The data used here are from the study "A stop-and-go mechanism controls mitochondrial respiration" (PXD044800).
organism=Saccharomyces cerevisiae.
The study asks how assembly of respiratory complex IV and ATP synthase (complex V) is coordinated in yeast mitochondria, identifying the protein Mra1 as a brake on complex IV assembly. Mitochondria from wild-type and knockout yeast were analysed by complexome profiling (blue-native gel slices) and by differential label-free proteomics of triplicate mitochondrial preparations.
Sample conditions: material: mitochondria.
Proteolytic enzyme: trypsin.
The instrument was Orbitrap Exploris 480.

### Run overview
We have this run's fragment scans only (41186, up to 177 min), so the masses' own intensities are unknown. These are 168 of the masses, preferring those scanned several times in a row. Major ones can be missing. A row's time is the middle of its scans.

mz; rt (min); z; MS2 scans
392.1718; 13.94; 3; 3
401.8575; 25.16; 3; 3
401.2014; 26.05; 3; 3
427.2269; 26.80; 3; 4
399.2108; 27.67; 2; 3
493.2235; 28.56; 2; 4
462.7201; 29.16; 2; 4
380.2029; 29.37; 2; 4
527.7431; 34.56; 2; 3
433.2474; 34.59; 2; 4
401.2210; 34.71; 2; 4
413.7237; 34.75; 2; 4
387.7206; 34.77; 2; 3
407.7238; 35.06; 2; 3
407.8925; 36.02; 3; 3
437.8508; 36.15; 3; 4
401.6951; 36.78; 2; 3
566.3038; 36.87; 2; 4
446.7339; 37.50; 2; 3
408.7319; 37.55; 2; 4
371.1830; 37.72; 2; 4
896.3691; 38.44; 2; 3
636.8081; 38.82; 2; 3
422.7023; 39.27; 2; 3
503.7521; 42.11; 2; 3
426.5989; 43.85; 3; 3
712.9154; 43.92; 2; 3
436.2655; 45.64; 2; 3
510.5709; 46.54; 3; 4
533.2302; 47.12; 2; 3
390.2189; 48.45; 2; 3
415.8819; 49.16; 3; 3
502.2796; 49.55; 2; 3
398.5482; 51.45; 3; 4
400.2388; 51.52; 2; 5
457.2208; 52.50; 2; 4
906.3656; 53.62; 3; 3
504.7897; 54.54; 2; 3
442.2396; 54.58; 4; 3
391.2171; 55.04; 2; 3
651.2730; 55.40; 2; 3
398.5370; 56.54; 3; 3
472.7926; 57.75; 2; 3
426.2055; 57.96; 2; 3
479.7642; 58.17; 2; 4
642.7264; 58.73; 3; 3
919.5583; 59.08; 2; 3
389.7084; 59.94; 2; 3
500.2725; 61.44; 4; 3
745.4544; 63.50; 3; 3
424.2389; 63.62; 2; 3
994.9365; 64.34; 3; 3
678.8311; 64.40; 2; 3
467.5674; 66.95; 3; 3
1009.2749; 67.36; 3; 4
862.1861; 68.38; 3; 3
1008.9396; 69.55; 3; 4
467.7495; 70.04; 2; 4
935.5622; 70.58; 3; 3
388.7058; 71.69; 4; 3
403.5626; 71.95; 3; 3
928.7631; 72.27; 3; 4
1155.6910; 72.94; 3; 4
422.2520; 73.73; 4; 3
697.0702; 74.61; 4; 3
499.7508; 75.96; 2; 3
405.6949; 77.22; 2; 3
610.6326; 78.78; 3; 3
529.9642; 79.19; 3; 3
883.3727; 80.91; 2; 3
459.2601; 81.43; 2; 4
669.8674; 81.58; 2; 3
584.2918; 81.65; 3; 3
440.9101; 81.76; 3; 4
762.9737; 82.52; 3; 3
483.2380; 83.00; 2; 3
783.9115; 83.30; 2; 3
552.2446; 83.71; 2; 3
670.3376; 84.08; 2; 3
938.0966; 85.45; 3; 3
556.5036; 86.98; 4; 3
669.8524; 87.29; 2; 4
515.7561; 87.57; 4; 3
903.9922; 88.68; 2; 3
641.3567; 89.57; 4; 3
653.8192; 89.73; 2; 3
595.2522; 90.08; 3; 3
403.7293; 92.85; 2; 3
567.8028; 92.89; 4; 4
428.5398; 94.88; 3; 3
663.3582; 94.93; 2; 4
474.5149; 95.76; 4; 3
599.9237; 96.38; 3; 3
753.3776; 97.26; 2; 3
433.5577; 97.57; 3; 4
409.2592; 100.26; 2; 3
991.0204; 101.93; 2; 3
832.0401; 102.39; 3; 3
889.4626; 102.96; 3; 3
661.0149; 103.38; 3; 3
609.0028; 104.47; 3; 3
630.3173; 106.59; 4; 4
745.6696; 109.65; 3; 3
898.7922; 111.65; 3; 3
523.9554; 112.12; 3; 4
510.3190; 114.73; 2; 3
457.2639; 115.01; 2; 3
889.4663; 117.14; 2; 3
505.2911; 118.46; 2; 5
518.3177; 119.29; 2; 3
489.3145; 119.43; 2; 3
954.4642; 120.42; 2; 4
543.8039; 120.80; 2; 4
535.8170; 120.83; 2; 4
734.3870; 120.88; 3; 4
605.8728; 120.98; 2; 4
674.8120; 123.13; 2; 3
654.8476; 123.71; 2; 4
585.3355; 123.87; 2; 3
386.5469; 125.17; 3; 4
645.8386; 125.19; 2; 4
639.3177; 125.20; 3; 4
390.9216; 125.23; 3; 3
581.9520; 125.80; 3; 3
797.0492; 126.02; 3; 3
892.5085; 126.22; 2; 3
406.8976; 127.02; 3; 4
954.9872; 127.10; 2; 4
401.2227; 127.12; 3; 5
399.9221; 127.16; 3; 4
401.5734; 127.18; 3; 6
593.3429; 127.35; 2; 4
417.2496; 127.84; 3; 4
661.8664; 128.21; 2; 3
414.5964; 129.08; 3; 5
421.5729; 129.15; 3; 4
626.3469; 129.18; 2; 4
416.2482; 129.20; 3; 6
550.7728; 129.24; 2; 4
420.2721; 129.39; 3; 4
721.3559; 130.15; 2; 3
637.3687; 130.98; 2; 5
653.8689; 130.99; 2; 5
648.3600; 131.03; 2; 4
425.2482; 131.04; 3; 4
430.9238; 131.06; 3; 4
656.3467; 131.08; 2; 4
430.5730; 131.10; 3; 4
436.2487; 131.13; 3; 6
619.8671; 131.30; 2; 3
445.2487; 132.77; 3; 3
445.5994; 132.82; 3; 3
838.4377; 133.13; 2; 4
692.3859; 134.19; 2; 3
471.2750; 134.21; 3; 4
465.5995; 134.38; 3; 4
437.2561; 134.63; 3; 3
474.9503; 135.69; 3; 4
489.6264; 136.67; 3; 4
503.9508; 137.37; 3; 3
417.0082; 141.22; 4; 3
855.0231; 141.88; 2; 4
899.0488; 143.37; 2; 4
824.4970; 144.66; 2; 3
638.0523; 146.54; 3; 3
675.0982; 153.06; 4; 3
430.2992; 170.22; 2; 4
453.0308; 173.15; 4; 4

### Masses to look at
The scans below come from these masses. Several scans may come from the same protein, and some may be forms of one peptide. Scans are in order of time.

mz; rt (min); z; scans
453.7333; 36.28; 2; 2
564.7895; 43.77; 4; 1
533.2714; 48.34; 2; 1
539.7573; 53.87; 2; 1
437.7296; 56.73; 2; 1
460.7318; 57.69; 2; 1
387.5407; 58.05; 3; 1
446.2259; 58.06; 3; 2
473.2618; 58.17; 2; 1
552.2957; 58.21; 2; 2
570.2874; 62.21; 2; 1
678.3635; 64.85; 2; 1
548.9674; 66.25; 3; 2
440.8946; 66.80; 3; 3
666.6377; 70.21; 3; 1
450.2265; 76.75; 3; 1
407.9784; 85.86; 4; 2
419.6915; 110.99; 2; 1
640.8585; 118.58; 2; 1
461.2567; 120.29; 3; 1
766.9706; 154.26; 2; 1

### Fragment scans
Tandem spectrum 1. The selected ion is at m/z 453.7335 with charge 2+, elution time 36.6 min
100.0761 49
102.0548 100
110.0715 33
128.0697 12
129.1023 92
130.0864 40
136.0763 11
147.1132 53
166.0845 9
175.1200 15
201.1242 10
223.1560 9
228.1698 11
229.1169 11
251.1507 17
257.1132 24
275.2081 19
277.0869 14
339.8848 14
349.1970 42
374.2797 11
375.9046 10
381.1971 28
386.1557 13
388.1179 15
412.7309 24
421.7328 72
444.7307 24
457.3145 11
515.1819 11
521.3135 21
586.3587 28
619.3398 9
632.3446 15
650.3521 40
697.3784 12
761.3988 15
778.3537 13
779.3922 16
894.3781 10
Plausible peptides:
* (fo)-VEEM(ox)VKK	0.85
* another sequence or form	0.15
From: ATP synthase subunit d, mitochondrial (ATP7, P30902)
Matched peaks:
100.0761 → a1+
102.0548 → immonium E
128.0697 → b1+
129.1023 → y1-H2O+
130.0864 → y1-NH3+
147.1132 → y1+
228.1698 → VK internal
229.1169 → a2+
257.1132 → b2+
275.2081 → y2+
277.0869 → EM(ox) internal
374.2797 → y3+
381.1971 → y6-H2O++
386.1557 → b3+
421.7328 → p-CH4SO++
444.7307 → p-H2O++
457.3145 → y4-CH4SO+
515.1819 → b4-H2O+
521.3135 → y4+
586.3587 → y5-CH4SO+
632.3446 → y5-H2O+
650.3521 → y5+
761.3988 → y6-H2O+
779.3922 → y6+

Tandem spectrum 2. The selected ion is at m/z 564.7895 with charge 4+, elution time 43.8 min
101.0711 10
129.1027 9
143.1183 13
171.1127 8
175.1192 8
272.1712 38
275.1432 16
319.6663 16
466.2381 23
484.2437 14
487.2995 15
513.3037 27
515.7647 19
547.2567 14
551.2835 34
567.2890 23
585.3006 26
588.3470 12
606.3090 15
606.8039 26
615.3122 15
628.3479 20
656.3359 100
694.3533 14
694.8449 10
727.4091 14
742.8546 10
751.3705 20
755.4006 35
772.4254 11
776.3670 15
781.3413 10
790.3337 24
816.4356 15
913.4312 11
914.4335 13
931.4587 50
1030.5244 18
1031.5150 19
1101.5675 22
Plausible peptides:
* REPTTAVNGTQAVDNNTSKPR	0.99
From: Cytochrome oxidase assembly protein SHY1 (SHY1, P53266)
Matched peaks:
101.0711 → immonium Q
143.1183 → AV-CO internal
171.1127 → AV internal
175.1192 → y1+
272.1712 → y2+
319.6663 → b6-H2O++
466.2381 → y8++
484.2437 → b4+
487.2995 → y4+
515.7647 → y9++
551.2835 → y10++
567.2890 → b5-H2O+
585.3006 → b5+
588.3470 → y5+
606.3090 → y11-H2O++
606.8039 → y11-NH3++
615.3122 → y11++
656.3359 → b6+
694.3533 → y13++
727.4091 → a7+
742.8546 → y14-NH3++
751.3705 → y14++
755.4006 → b7+
816.4356 → y7+
913.4312 → y8-H2O+
914.4335 → y8-NH3+
931.4587 → y8+
1030.5244 → y9+
1101.5675 → y10+

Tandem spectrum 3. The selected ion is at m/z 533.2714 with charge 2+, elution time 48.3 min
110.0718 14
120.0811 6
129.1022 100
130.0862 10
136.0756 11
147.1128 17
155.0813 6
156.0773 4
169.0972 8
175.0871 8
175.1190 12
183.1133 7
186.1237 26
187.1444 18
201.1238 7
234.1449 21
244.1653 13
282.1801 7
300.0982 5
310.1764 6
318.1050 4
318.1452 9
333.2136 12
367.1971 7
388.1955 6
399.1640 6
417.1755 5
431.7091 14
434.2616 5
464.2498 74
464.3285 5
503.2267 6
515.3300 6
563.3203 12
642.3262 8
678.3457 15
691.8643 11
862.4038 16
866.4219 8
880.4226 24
Plausible peptides:
* GKW(ox)DVPGYK	0.90
From: ATP synthase subunit d, mitochondrial (ATP7, P30902)
Matched peaks:
129.1022 → y1-H2O+
130.0862 → y1-NH3+
136.0756 → immonium Y
147.1128 → y1+
155.0813 → PG internal
169.0972 → b2-NH3+
186.1237 → b2+
310.1764 → y2+
318.1452 → PGY internal
367.1971 → y3+
388.1955 → b3+
417.1755 → W(ox)DV internal
431.7091 → y7-H2O++
464.2498 → y4+
503.2267 → b4+
563.3203 → y5+
678.3457 → y6+
862.4038 → y7-H2O+
880.4226 → y7+

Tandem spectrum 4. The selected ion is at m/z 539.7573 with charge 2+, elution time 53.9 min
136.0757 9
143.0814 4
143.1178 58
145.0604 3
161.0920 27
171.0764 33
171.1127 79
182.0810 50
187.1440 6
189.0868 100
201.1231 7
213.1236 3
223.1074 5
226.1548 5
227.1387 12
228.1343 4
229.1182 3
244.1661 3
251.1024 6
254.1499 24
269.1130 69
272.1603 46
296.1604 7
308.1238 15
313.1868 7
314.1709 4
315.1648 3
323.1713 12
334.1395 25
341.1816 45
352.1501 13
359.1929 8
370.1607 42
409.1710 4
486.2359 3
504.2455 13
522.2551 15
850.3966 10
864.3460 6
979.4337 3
Plausible peptides:
* VESMDQEIK	0.90
Matched peaks:
201.1231 → a2+
229.1182 → b2+
850.3966 → y7+
979.4337 → y8+

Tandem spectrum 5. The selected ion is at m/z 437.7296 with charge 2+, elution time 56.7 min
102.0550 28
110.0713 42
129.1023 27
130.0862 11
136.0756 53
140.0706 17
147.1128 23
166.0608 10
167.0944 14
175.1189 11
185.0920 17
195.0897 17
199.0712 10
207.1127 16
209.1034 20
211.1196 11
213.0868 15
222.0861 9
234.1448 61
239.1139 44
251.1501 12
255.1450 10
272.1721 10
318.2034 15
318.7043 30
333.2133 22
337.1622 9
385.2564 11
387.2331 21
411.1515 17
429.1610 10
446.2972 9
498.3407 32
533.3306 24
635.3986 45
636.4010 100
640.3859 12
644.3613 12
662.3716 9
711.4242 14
Plausible peptides:
* ET(-h2o)ESLVSK	0.50
* E(-h2o)TESLVSK	0.35
* ETE(-h2o)SLVSK	0.05
Too few site-determining ions to place the modification firmly.
From: ATP synthase subunit d, mitochondrial (ATP7, P30902)
Matched peaks for the first candidate:
102.0550 → a1+
129.1023 → y1-H2O+
130.0862 → y1-NH3+
147.1128 → y1+
185.0920 → a2+
213.0868 → b2+
234.1448 → y2+
333.2133 → y3+
411.1515 → b4-H2O+
429.1610 → b4+
446.2972 → y4+
533.3306 → y5+
644.3613 → y6-H2O+
662.3716 → y6+

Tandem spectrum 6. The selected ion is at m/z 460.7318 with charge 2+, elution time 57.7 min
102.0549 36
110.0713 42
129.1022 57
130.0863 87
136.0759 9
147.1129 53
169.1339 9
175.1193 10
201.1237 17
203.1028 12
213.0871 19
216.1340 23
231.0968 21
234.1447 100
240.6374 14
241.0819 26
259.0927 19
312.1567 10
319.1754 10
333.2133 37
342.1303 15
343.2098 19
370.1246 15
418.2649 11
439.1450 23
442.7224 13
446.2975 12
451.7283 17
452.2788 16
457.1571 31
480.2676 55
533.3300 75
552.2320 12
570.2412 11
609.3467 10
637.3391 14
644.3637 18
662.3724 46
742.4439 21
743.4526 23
Plausible peptides:
* (fo)-ETESLVSK	0.80
* ET(fo)ESLVSK	0.05
Too few site-determining ions to place the modification firmly.
From: ATP synthase subunit d, mitochondrial (ATP7, P30902)
Matched peaks for the first candidate:
102.0549 → immonium E
129.1022 → y1-H2O+
130.0863 → y1-NH3+
147.1129 → y1+
201.1237 → SL internal
216.1340 → y2-H2O+
231.0968 → a2+
234.1447 → y2+
241.0819 → b2-H2O+
259.0927 → b2+
333.2133 → y3+
370.1246 → b3-H2O+
446.2975 → y4+
451.7283 → p-H2O++
457.1571 → b4-H2O+
533.3300 → y5+
570.2412 → b5-H2O+
644.3637 → y6-H2O+
662.3724 → y6+

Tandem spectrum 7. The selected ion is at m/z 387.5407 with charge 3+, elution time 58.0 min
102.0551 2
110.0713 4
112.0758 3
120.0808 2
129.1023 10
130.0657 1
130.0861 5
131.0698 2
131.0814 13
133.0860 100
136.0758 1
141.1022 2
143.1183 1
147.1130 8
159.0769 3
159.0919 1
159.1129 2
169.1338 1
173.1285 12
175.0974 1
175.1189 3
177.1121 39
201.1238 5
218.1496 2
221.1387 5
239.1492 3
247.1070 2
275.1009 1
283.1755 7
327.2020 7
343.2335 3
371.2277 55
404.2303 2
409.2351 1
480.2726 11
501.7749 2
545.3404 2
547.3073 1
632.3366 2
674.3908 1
Plausible peptides:
* SAANK(cam)LDWAK	0.40
* another sequence or form	0.60
From: ATP synthase subunit d, mitochondrial (ATP7, P30902), if the peptide is right
Matched peaks:
129.1023 → y1-H2O+
130.0861 → y1-NH3+
131.0814 → a2+
147.1130 → y1+
159.0769 → b2+
159.0919 → immonium W
201.1238 → y2-NH3+
218.1496 → y2+
404.2303 → y3+
409.2351 → y6++
501.7749 → y8++
632.3366 → y5+

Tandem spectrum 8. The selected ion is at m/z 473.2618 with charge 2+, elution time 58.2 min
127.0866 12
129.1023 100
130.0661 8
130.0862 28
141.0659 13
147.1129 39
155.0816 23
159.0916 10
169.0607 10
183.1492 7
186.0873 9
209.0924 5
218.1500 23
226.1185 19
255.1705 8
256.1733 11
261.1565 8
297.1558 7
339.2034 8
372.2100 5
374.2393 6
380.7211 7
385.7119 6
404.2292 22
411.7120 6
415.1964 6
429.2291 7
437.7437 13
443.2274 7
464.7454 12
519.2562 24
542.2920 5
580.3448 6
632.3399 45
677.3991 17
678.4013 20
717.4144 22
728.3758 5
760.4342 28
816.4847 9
Plausible peptides:
* ANKLDWAK	0.99
From: ATP synthase subunit d, mitochondrial (ATP7, P30902)
Matched peaks:
129.1023 → y1-H2O+
130.0862 → y1-NH3+
147.1129 → y1+
159.0916 → immonium W
169.0607 → b2-NH3+
186.0873 → b2+
218.1500 → y2+
297.1558 → b3-NH3+
372.2100 → y6-NH3++
380.7211 → y6++
404.2292 → y3+
415.1964 → LDW internal
429.2291 → y7-NH3++
437.7437 → y7++
464.7454 → p-NH3++
519.2562 → y4+
542.2920 → b5+
632.3399 → y5+
728.3758 → b6+
760.4342 → y6+

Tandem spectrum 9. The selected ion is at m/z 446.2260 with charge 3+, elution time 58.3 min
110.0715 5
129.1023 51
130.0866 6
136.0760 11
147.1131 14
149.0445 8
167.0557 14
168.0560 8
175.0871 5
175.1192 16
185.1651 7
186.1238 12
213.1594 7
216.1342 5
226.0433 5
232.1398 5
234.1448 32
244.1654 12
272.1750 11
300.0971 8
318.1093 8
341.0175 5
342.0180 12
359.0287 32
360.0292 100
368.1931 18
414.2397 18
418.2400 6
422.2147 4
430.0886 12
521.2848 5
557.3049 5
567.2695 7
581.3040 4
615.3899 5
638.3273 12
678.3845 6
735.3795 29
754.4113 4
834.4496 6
Against scan 3, the neutral mass is about 271.13 Da heavier. The peaks in common include scan 3's b2+. Shifted by that mass: scan 3's y1+ to 418.2400 (y3+ here), y2+ to 581.3040 (y4+ here), y3+ to 638.3273 (y5+ here), y4+ to 735.3795 (y6+ here), y5+ to 834.4496 (y7+ here).
Plausible peptides:
* GKW(ox)DVPGYKDR	0.70
* another sequence or form	0.30
From: ATP synthase subunit d, mitochondrial (ATP7, P30902), if the peptide is right
Matched peaks:
136.0760 → immonium Y
175.1192 → y1+
186.1238 → b2+
368.1931 → y6++
418.2400 → y3+
567.2695 → y9-H2O++
581.3040 → y4+
638.3273 → y5+
735.3795 → y6+
834.4496 → y7+

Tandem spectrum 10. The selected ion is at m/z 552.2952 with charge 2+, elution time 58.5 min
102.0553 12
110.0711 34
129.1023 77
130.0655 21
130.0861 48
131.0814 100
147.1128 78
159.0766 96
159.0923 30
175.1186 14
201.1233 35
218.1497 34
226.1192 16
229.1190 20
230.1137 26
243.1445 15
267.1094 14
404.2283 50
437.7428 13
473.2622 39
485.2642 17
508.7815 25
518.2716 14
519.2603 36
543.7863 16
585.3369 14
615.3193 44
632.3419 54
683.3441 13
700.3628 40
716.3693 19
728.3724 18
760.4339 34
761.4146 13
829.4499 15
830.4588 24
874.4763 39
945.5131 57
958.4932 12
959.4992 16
Compared with scan 8, the neutral mass is about 158.07 Da heavier. Recurring here: scan 8's y1+, y2+, y3+, y4+, y5+, y6+ and y7++. Moved by the same mass: that scan's b5+ to 700.3628 (b7+ here).
Plausible peptides:
* SAANKLDWAK	0.99
From: ATP synthase subunit d, mitochondrial (ATP7, P30902)
Matched peaks:
129.1023 → y1-H2O+
130.0861 → y1-NH3+
131.0814 → a2+
147.1128 → y1+
159.0766 → b2+
159.0923 → immonium W
201.1233 → y2-NH3+
218.1497 → y2+
229.1190 → LD internal
230.1137 → b3+
243.1445 → NK internal
404.2283 → y3+
437.7428 → y7++
473.2622 → y8++
508.7815 → y9++
519.2603 → y4+
543.7863 → p-NH3++
585.3369 → b6+
615.3193 → y5-NH3+
632.3419 → y5+
683.3441 → b7-NH3+
700.3628 → b7+
760.4339 → y6+
874.4763 → y7+
945.5131 → y8+

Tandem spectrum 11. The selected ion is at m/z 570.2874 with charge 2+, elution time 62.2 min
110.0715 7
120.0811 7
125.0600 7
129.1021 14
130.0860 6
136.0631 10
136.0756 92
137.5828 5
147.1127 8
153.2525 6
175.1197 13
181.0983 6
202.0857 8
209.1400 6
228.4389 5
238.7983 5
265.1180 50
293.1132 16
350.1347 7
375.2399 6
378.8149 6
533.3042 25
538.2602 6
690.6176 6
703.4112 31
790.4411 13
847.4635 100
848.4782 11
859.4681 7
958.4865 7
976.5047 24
Plausible peptides:
* YEGSGLSAVTR	0.99
From: Uncharacterized mitochondrial outer membrane protein YDR381C-A (YDR381C-A, Q3E6R5)
Matched peaks:
136.0756 → immonium Y
175.1197 → y1+
265.1180 → a2+
293.1132 → b2+
350.1347 → b3+
533.3042 → y5+
703.4112 → y7+
790.4411 → y8+
847.4635 → y9+
958.4865 → y10-H2O+
976.5047 → y10+

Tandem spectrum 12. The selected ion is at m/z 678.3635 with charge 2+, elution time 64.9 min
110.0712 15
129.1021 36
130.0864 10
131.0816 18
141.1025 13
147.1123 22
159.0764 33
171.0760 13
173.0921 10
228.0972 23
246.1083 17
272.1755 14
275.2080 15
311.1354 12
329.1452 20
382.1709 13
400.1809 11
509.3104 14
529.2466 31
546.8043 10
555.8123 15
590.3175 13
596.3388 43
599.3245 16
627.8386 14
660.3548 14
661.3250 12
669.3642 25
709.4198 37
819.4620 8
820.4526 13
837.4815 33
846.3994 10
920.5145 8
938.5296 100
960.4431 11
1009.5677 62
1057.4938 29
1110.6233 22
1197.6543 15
Plausible peptides:
* TGSTATQLSSFKK	0.99
From: ATP synthase subunit d, mitochondrial (ATP7, P30902)
Matched peaks:
129.1021 → y1-H2O+
130.0864 → y1-NH3+
131.0816 → a2+
147.1123 → y1+
159.0764 → b2+
173.0921 → TA internal
228.0972 → b3-H2O+
246.1083 → b3+
275.2080 → y2+
329.1452 → b4-H2O+
400.1809 → b5-H2O+
509.3104 → y4+
546.8043 → y10-H2O++
555.8123 → y10++
590.3175 → y11-H2O++
596.3388 → y5+
599.3245 → y11++
627.8386 → y12++
669.3642 → p-H2O++
709.4198 → y6+
819.4620 → y7-H2O+
820.4526 → y7-NH3+
837.4815 → y7+
920.5145 → y8-H2O+
938.5296 → y8+
1009.5677 → y9+
1110.6233 → y10+
1197.6543 → y11+

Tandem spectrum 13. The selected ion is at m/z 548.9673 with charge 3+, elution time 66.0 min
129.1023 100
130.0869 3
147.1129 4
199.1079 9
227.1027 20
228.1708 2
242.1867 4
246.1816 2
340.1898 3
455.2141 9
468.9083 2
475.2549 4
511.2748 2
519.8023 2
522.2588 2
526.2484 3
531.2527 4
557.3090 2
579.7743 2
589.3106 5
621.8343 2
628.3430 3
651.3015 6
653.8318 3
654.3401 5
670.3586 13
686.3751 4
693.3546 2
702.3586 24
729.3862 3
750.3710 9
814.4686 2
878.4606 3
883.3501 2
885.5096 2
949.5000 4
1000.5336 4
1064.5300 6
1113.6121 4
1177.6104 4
Plausible peptides:
* IKPEIDAKVEEM(ox)VK	0.99
From: ATP synthase subunit d, mitochondrial (ATP7, P30902)
Matched peaks:
129.1023 → y1-H2O+
130.0869 → y1-NH3+
147.1129 → y1+
228.1708 → y2-H2O+
242.1867 → b2+
246.1816 → y2+
340.1898 → b6-NH3++
455.2141 → PEID internal
475.2549 → y8++
511.2748 → y13+++
522.2588 → y4+
526.2484 → PEIDA internal
557.3090 → y10-CH4SO++
589.3106 → y10++
621.8343 → y11-CH4SO++
651.3015 → y5+
653.8318 → y11++
670.3586 → y12-CH4SO++
686.3751 → y6-CH4SO+
693.3546 → y12-H2O++
702.3586 → y12++
750.3710 → y6+
814.4686 → y7-CH4SO+
878.4606 → y7+
885.5096 → y8-CH4SO+
949.5000 → y8+
1000.5336 → y9-CH4SO+
1064.5300 → y9+
1113.6121 → y10-CH4SO+
1177.6104 → y10+

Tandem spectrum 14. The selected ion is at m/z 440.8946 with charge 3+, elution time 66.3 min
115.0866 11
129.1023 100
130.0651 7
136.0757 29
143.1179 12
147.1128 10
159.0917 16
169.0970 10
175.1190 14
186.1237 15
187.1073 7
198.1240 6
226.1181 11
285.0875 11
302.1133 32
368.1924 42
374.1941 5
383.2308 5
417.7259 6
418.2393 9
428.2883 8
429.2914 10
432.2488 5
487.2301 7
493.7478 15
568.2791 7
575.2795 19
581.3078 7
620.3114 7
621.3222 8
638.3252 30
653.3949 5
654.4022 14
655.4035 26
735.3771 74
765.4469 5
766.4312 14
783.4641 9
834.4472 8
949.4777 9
Plausible peptides:
* GKWDVPGYKDR	0.99
From: ATP synthase subunit d, mitochondrial (ATP7, P30902)
Matched peaks:
136.0757 → immonium Y
159.0917 → immonium W
169.0970 → b2-NH3+
175.1190 → y1+
186.1237 → b2+
302.1133 → WD internal
368.1924 → y6++
417.7259 → y7++
418.2393 → y3+
487.2301 → b4+
568.2791 → y9++
581.3078 → y4+
620.3114 → y5-H2O+
638.3252 → y5+
735.3771 → y6+
834.4472 → y7+
949.4777 → y8+

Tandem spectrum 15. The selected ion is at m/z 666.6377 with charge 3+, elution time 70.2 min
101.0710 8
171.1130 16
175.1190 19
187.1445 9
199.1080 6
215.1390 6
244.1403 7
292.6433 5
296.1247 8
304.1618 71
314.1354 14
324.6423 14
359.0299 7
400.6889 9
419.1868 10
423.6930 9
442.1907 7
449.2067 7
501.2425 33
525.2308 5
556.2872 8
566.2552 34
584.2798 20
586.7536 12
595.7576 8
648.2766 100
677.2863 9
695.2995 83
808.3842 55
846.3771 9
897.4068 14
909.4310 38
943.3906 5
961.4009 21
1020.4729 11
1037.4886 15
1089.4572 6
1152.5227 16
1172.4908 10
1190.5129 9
Plausible peptides:
* SRQEM(ox)PTDQTIEFDER	0.90
From: Cytochrome oxidase assembly protein SHY1 (SHY1, P53266)
Matched peaks:
101.0710 → immonium Q
171.1130 → PT-CO internal
175.1190 → y1+
187.1445 → TI-CO internal
199.1080 → PT internal
215.1390 → TI internal
244.1403 → b2+
296.1247 → PTD-H2O internal
304.1618 → y2+
314.1354 → PTD internal
324.6423 → b5++
419.1868 → y3+
423.6930 → b7++
442.1907 → PTDQ internal
501.2425 → b4+
566.2552 → y4+
584.2798 → b5-CH4SO+
586.7536 → b10-H2O++
595.7576 → b10++
648.2766 → b5+
677.2863 → y5-H2O+
695.2995 → y5+
808.3842 → y6+
846.3771 → b7+
897.4068 → b8-CH4SO+
909.4310 → y7+
943.3906 → b8-H2O+
961.4009 → b8+
1037.4886 → y8+
1089.4572 → b9+
1152.5227 → y9+
1172.4908 → b10-H2O+
1190.5129 → b10+

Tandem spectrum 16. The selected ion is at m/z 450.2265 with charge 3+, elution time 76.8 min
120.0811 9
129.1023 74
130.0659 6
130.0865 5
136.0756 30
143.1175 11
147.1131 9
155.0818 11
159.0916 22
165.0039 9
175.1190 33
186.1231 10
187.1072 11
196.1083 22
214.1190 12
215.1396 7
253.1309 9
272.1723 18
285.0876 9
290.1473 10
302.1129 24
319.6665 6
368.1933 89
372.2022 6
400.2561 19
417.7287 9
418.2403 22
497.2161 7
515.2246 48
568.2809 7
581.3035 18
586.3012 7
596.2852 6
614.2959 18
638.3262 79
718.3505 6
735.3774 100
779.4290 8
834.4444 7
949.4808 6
Against scan 14, this peptide measures about 28.00 Da heavier. Shared peaks include that scan's y4+, y5+, y6+, y6++, y7+, y7++, y8+ and y9++. Moved by the same mass: scan 14's b2+ to 214.1190, b4+ to 515.2246.
Plausible peptides:
* (fo)-GKWDVPGYKDR	0.90
From: ATP synthase subunit d, mitochondrial (ATP7, P30902)
Matched peaks:
136.0756 → immonium Y
155.0818 → PG internal
159.0916 → immonium W
175.1190 → y1+
186.1231 → a2+
196.1083 → b2-H2O+
214.1190 → b2+
290.1473 → y2+
302.1129 → WD internal
319.6665 → y5++
368.1933 → y6++
372.2022 → a3+
417.7287 → y7++
418.2403 → y3+
497.2161 → b4-H2O+
515.2246 → b4+
568.2809 → y9++
581.3035 → y4+
586.3012 → a5+
596.2852 → b5-H2O+
614.2959 → b5+
638.3262 → y5+
718.3505 → y6-NH3+
735.3774 → y6+
834.4444 → y7+
949.4808 → y8+

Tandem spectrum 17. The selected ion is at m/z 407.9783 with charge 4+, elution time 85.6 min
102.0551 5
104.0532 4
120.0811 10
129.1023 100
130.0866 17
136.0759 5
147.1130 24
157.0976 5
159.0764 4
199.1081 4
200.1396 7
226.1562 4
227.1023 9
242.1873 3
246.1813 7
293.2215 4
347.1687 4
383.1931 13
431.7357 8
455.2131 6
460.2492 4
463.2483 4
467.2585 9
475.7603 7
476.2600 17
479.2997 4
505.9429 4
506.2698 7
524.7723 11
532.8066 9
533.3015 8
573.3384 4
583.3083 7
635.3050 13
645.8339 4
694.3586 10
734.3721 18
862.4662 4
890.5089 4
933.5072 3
Relative to scan 13, this peptide measures about 16.00 Da lighter. Recurring here: that scan's b2+, y1+ and y2+. Shifted by that mass: that scan's y4+ to 506.2698, y5+ to 635.3050, y6+ to 734.3721, y7+ to 862.4662, y8+ to 933.5072.
Plausible peptides:
* IKPEIDAKVEEMVK	0.99
From: ATP synthase subunit d, mitochondrial (ATP7, P30902)
Matched peaks:
102.0551 → immonium E
104.0532 → immonium M
129.1023 → y1-H2O+
130.0866 → y1-NH3+
147.1130 → y1+
242.1873 → b2+
246.1813 → y2+
431.7357 → y7++
455.2131 → PEID internal
463.2483 → y12+++
467.2585 → y8++
505.9429 → y13+++
506.2698 → y4+
524.7723 → y9++
635.3050 → y5+
645.8339 → y11++
694.3586 → y12++
734.3721 → y6+
862.4662 → y7+
933.5072 → y8+

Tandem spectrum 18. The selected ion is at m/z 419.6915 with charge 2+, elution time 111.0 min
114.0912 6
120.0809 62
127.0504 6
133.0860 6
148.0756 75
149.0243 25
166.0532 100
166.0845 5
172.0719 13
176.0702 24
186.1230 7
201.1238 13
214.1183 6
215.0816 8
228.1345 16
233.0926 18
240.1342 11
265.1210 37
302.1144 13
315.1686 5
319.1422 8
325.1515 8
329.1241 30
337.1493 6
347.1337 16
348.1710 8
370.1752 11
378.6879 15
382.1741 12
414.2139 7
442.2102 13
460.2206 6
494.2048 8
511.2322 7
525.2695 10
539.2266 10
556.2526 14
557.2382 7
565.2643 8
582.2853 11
Plausible peptides:
* (fo)-FGNLNVM(ox)	0.85
* another sequence or form	0.15
From: ATP synthase subunit d, mitochondrial (ATP7, P30902)
Matched peaks:
120.0809 → immonium F
148.0756 → a1+
166.0532 → y1+
172.0719 → GN internal
176.0702 → b1+
186.1230 → NV-CO internal
201.1238 → y2-CH4SO+
214.1183 → NV internal
215.0816 → b2-H2O+
228.1345 → NL internal
233.0926 → b2+
265.1210 → y2+
315.1686 → y3-CH4SO+
319.1422 → a3+
329.1241 → b3-H2O+
347.1337 → b3+
442.2102 → b4-H2O+
460.2206 → b4+
556.2526 → b5-H2O+
557.2382 → b5-NH3+

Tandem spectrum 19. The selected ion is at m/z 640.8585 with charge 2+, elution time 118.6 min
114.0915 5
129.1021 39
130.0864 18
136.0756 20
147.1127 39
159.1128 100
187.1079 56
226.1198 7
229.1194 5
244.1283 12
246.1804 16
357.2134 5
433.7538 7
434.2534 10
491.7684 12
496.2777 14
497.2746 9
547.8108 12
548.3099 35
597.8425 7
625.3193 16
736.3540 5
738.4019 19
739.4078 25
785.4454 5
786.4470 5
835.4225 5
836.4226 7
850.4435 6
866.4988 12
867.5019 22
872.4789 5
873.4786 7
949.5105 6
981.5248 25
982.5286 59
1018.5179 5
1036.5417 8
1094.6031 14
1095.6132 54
Plausible peptides:
* SVIDKIESYVK	0.99
From: ATP synthase subunit d, mitochondrial (ATP7, P30902)
Matched peaks:
129.1021 → y1-H2O+
130.0864 → y1-NH3+
136.0756 → immonium Y
147.1127 → y1+
159.1128 → a2+
187.1079 → b2+
229.1194 → ID internal
244.1283 → DK internal
246.1804 → y2+
357.2134 → IDK internal
433.7538 → y7++
496.2777 → y4+
547.8108 → y9++
625.3193 → y5+
738.4019 → y6+
785.4454 → b7+
866.4988 → y7+
872.4789 → b8+
981.5248 → y8+
1018.5179 → b9-NH3+
1094.6031 → y9+

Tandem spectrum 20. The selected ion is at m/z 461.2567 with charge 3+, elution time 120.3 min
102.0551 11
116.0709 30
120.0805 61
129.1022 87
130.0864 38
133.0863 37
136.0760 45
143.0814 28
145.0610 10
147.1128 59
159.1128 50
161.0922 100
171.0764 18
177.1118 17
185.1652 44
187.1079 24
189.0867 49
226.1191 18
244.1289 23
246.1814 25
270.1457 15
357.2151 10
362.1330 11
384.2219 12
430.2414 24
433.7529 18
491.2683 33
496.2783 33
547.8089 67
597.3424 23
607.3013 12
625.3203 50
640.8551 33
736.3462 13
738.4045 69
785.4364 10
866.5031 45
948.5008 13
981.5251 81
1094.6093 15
Against scan 19, the neutral mass is about 101.05 Da heavier. Recurring here: that scan's y4+, y5+, y6+, y7+, y7++, y8+, y9+ and y9++.
Plausible peptides:
* TSVIDKIESYVK	0.99
From: ATP synthase subunit d, mitochondrial (ATP7, P30902)
Matched peaks:
102.0551 → immonium E
129.1022 → y1-H2O+
130.0864 → y1-NH3+
136.0760 → immonium Y
147.1128 → y1+
159.1128 → SV-CO internal
161.0922 → a2+
171.0764 → b2-H2O+
187.1079 → SV internal
189.0867 → b2+
244.1289 → DK internal
246.1814 → y2+
270.1457 → b3-H2O+
357.2151 → IDK internal
433.7529 → y7++
491.2683 → y8++
496.2783 → y4+
547.8089 → y9++
597.3424 → y10++
625.3203 → y5+
640.8551 → y11++
738.4045 → y6+
866.5031 → y7+
981.5251 → y8+
1094.6093 → y9+

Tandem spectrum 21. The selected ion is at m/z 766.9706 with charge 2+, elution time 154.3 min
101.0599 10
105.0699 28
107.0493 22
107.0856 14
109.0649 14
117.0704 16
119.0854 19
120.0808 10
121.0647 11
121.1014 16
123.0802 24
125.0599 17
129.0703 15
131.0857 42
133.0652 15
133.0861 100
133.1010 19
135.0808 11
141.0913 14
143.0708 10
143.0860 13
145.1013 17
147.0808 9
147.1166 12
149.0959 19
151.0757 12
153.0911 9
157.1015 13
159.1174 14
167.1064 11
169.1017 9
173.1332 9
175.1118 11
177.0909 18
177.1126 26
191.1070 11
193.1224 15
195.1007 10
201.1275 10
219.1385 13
Plausible peptides: no reliable match

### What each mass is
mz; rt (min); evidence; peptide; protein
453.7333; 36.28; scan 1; (fo)-VEEM(ox)VKK; ATP7
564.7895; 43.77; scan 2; REPTTAVNGTQAVDNNTSKPR; SHY1
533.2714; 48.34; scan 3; GKW(ox)DVPGYK; ATP7
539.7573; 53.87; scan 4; VESMDQEIK; -
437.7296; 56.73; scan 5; ET(-h2o)ESLVSK (site uncertain); ATP7
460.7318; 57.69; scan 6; (fo)-ETESLVSK (site uncertain); ATP7
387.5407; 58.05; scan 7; SAANK(cam)LDWAK (only a guess); ATP7, if the peptide is right
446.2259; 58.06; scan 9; GKW(ox)DVPGYKDR (uncertain); ATP7, if the peptide is right
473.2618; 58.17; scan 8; ANKLDWAK; ATP7
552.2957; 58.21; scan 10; SAANKLDWAK; ATP7
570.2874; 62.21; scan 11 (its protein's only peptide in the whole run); YEGSGLSAVTR; YDR381C-A (rests on one peptide)
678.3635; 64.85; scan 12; TGSTATQLSSFKK; ATP7
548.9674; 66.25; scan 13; IKPEIDAKVEEM(ox)VK; ATP7
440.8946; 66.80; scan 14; GKWDVPGYKDR; ATP7
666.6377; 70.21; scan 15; SRQEM(ox)PTDQTIEFDER; SHY1
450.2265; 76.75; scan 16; (fo)-GKWDVPGYKDR; ATP7
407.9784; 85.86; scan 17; IKPEIDAKVEEMVK; ATP7
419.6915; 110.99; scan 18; (fo)-FGNLNVM(ox); ATP7
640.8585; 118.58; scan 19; SVIDKIESYVK; ATP7
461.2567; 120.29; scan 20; TSVIDKIESYVK; ATP7
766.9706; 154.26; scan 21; unknown; -

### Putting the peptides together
- Scans 1, 3, 5, 6, 8, 10, 12, 13, 14, 16, 17, 18, 19 and 20: 11 peptides of ATP synthase subunit d, mitochondrial (ATP7, P30902). These scans cover residues 6-15, 23-35, 66-77, 106-113 and 142-174 of its 174 residues. Scans 7 and 9 may belong here too.
- Scans 2 and 15: 2 peptides of Cytochrome oxidase assembly protein SHY1 (SHY1, P53266). These scans cover residues 284-320 of its 389 residues.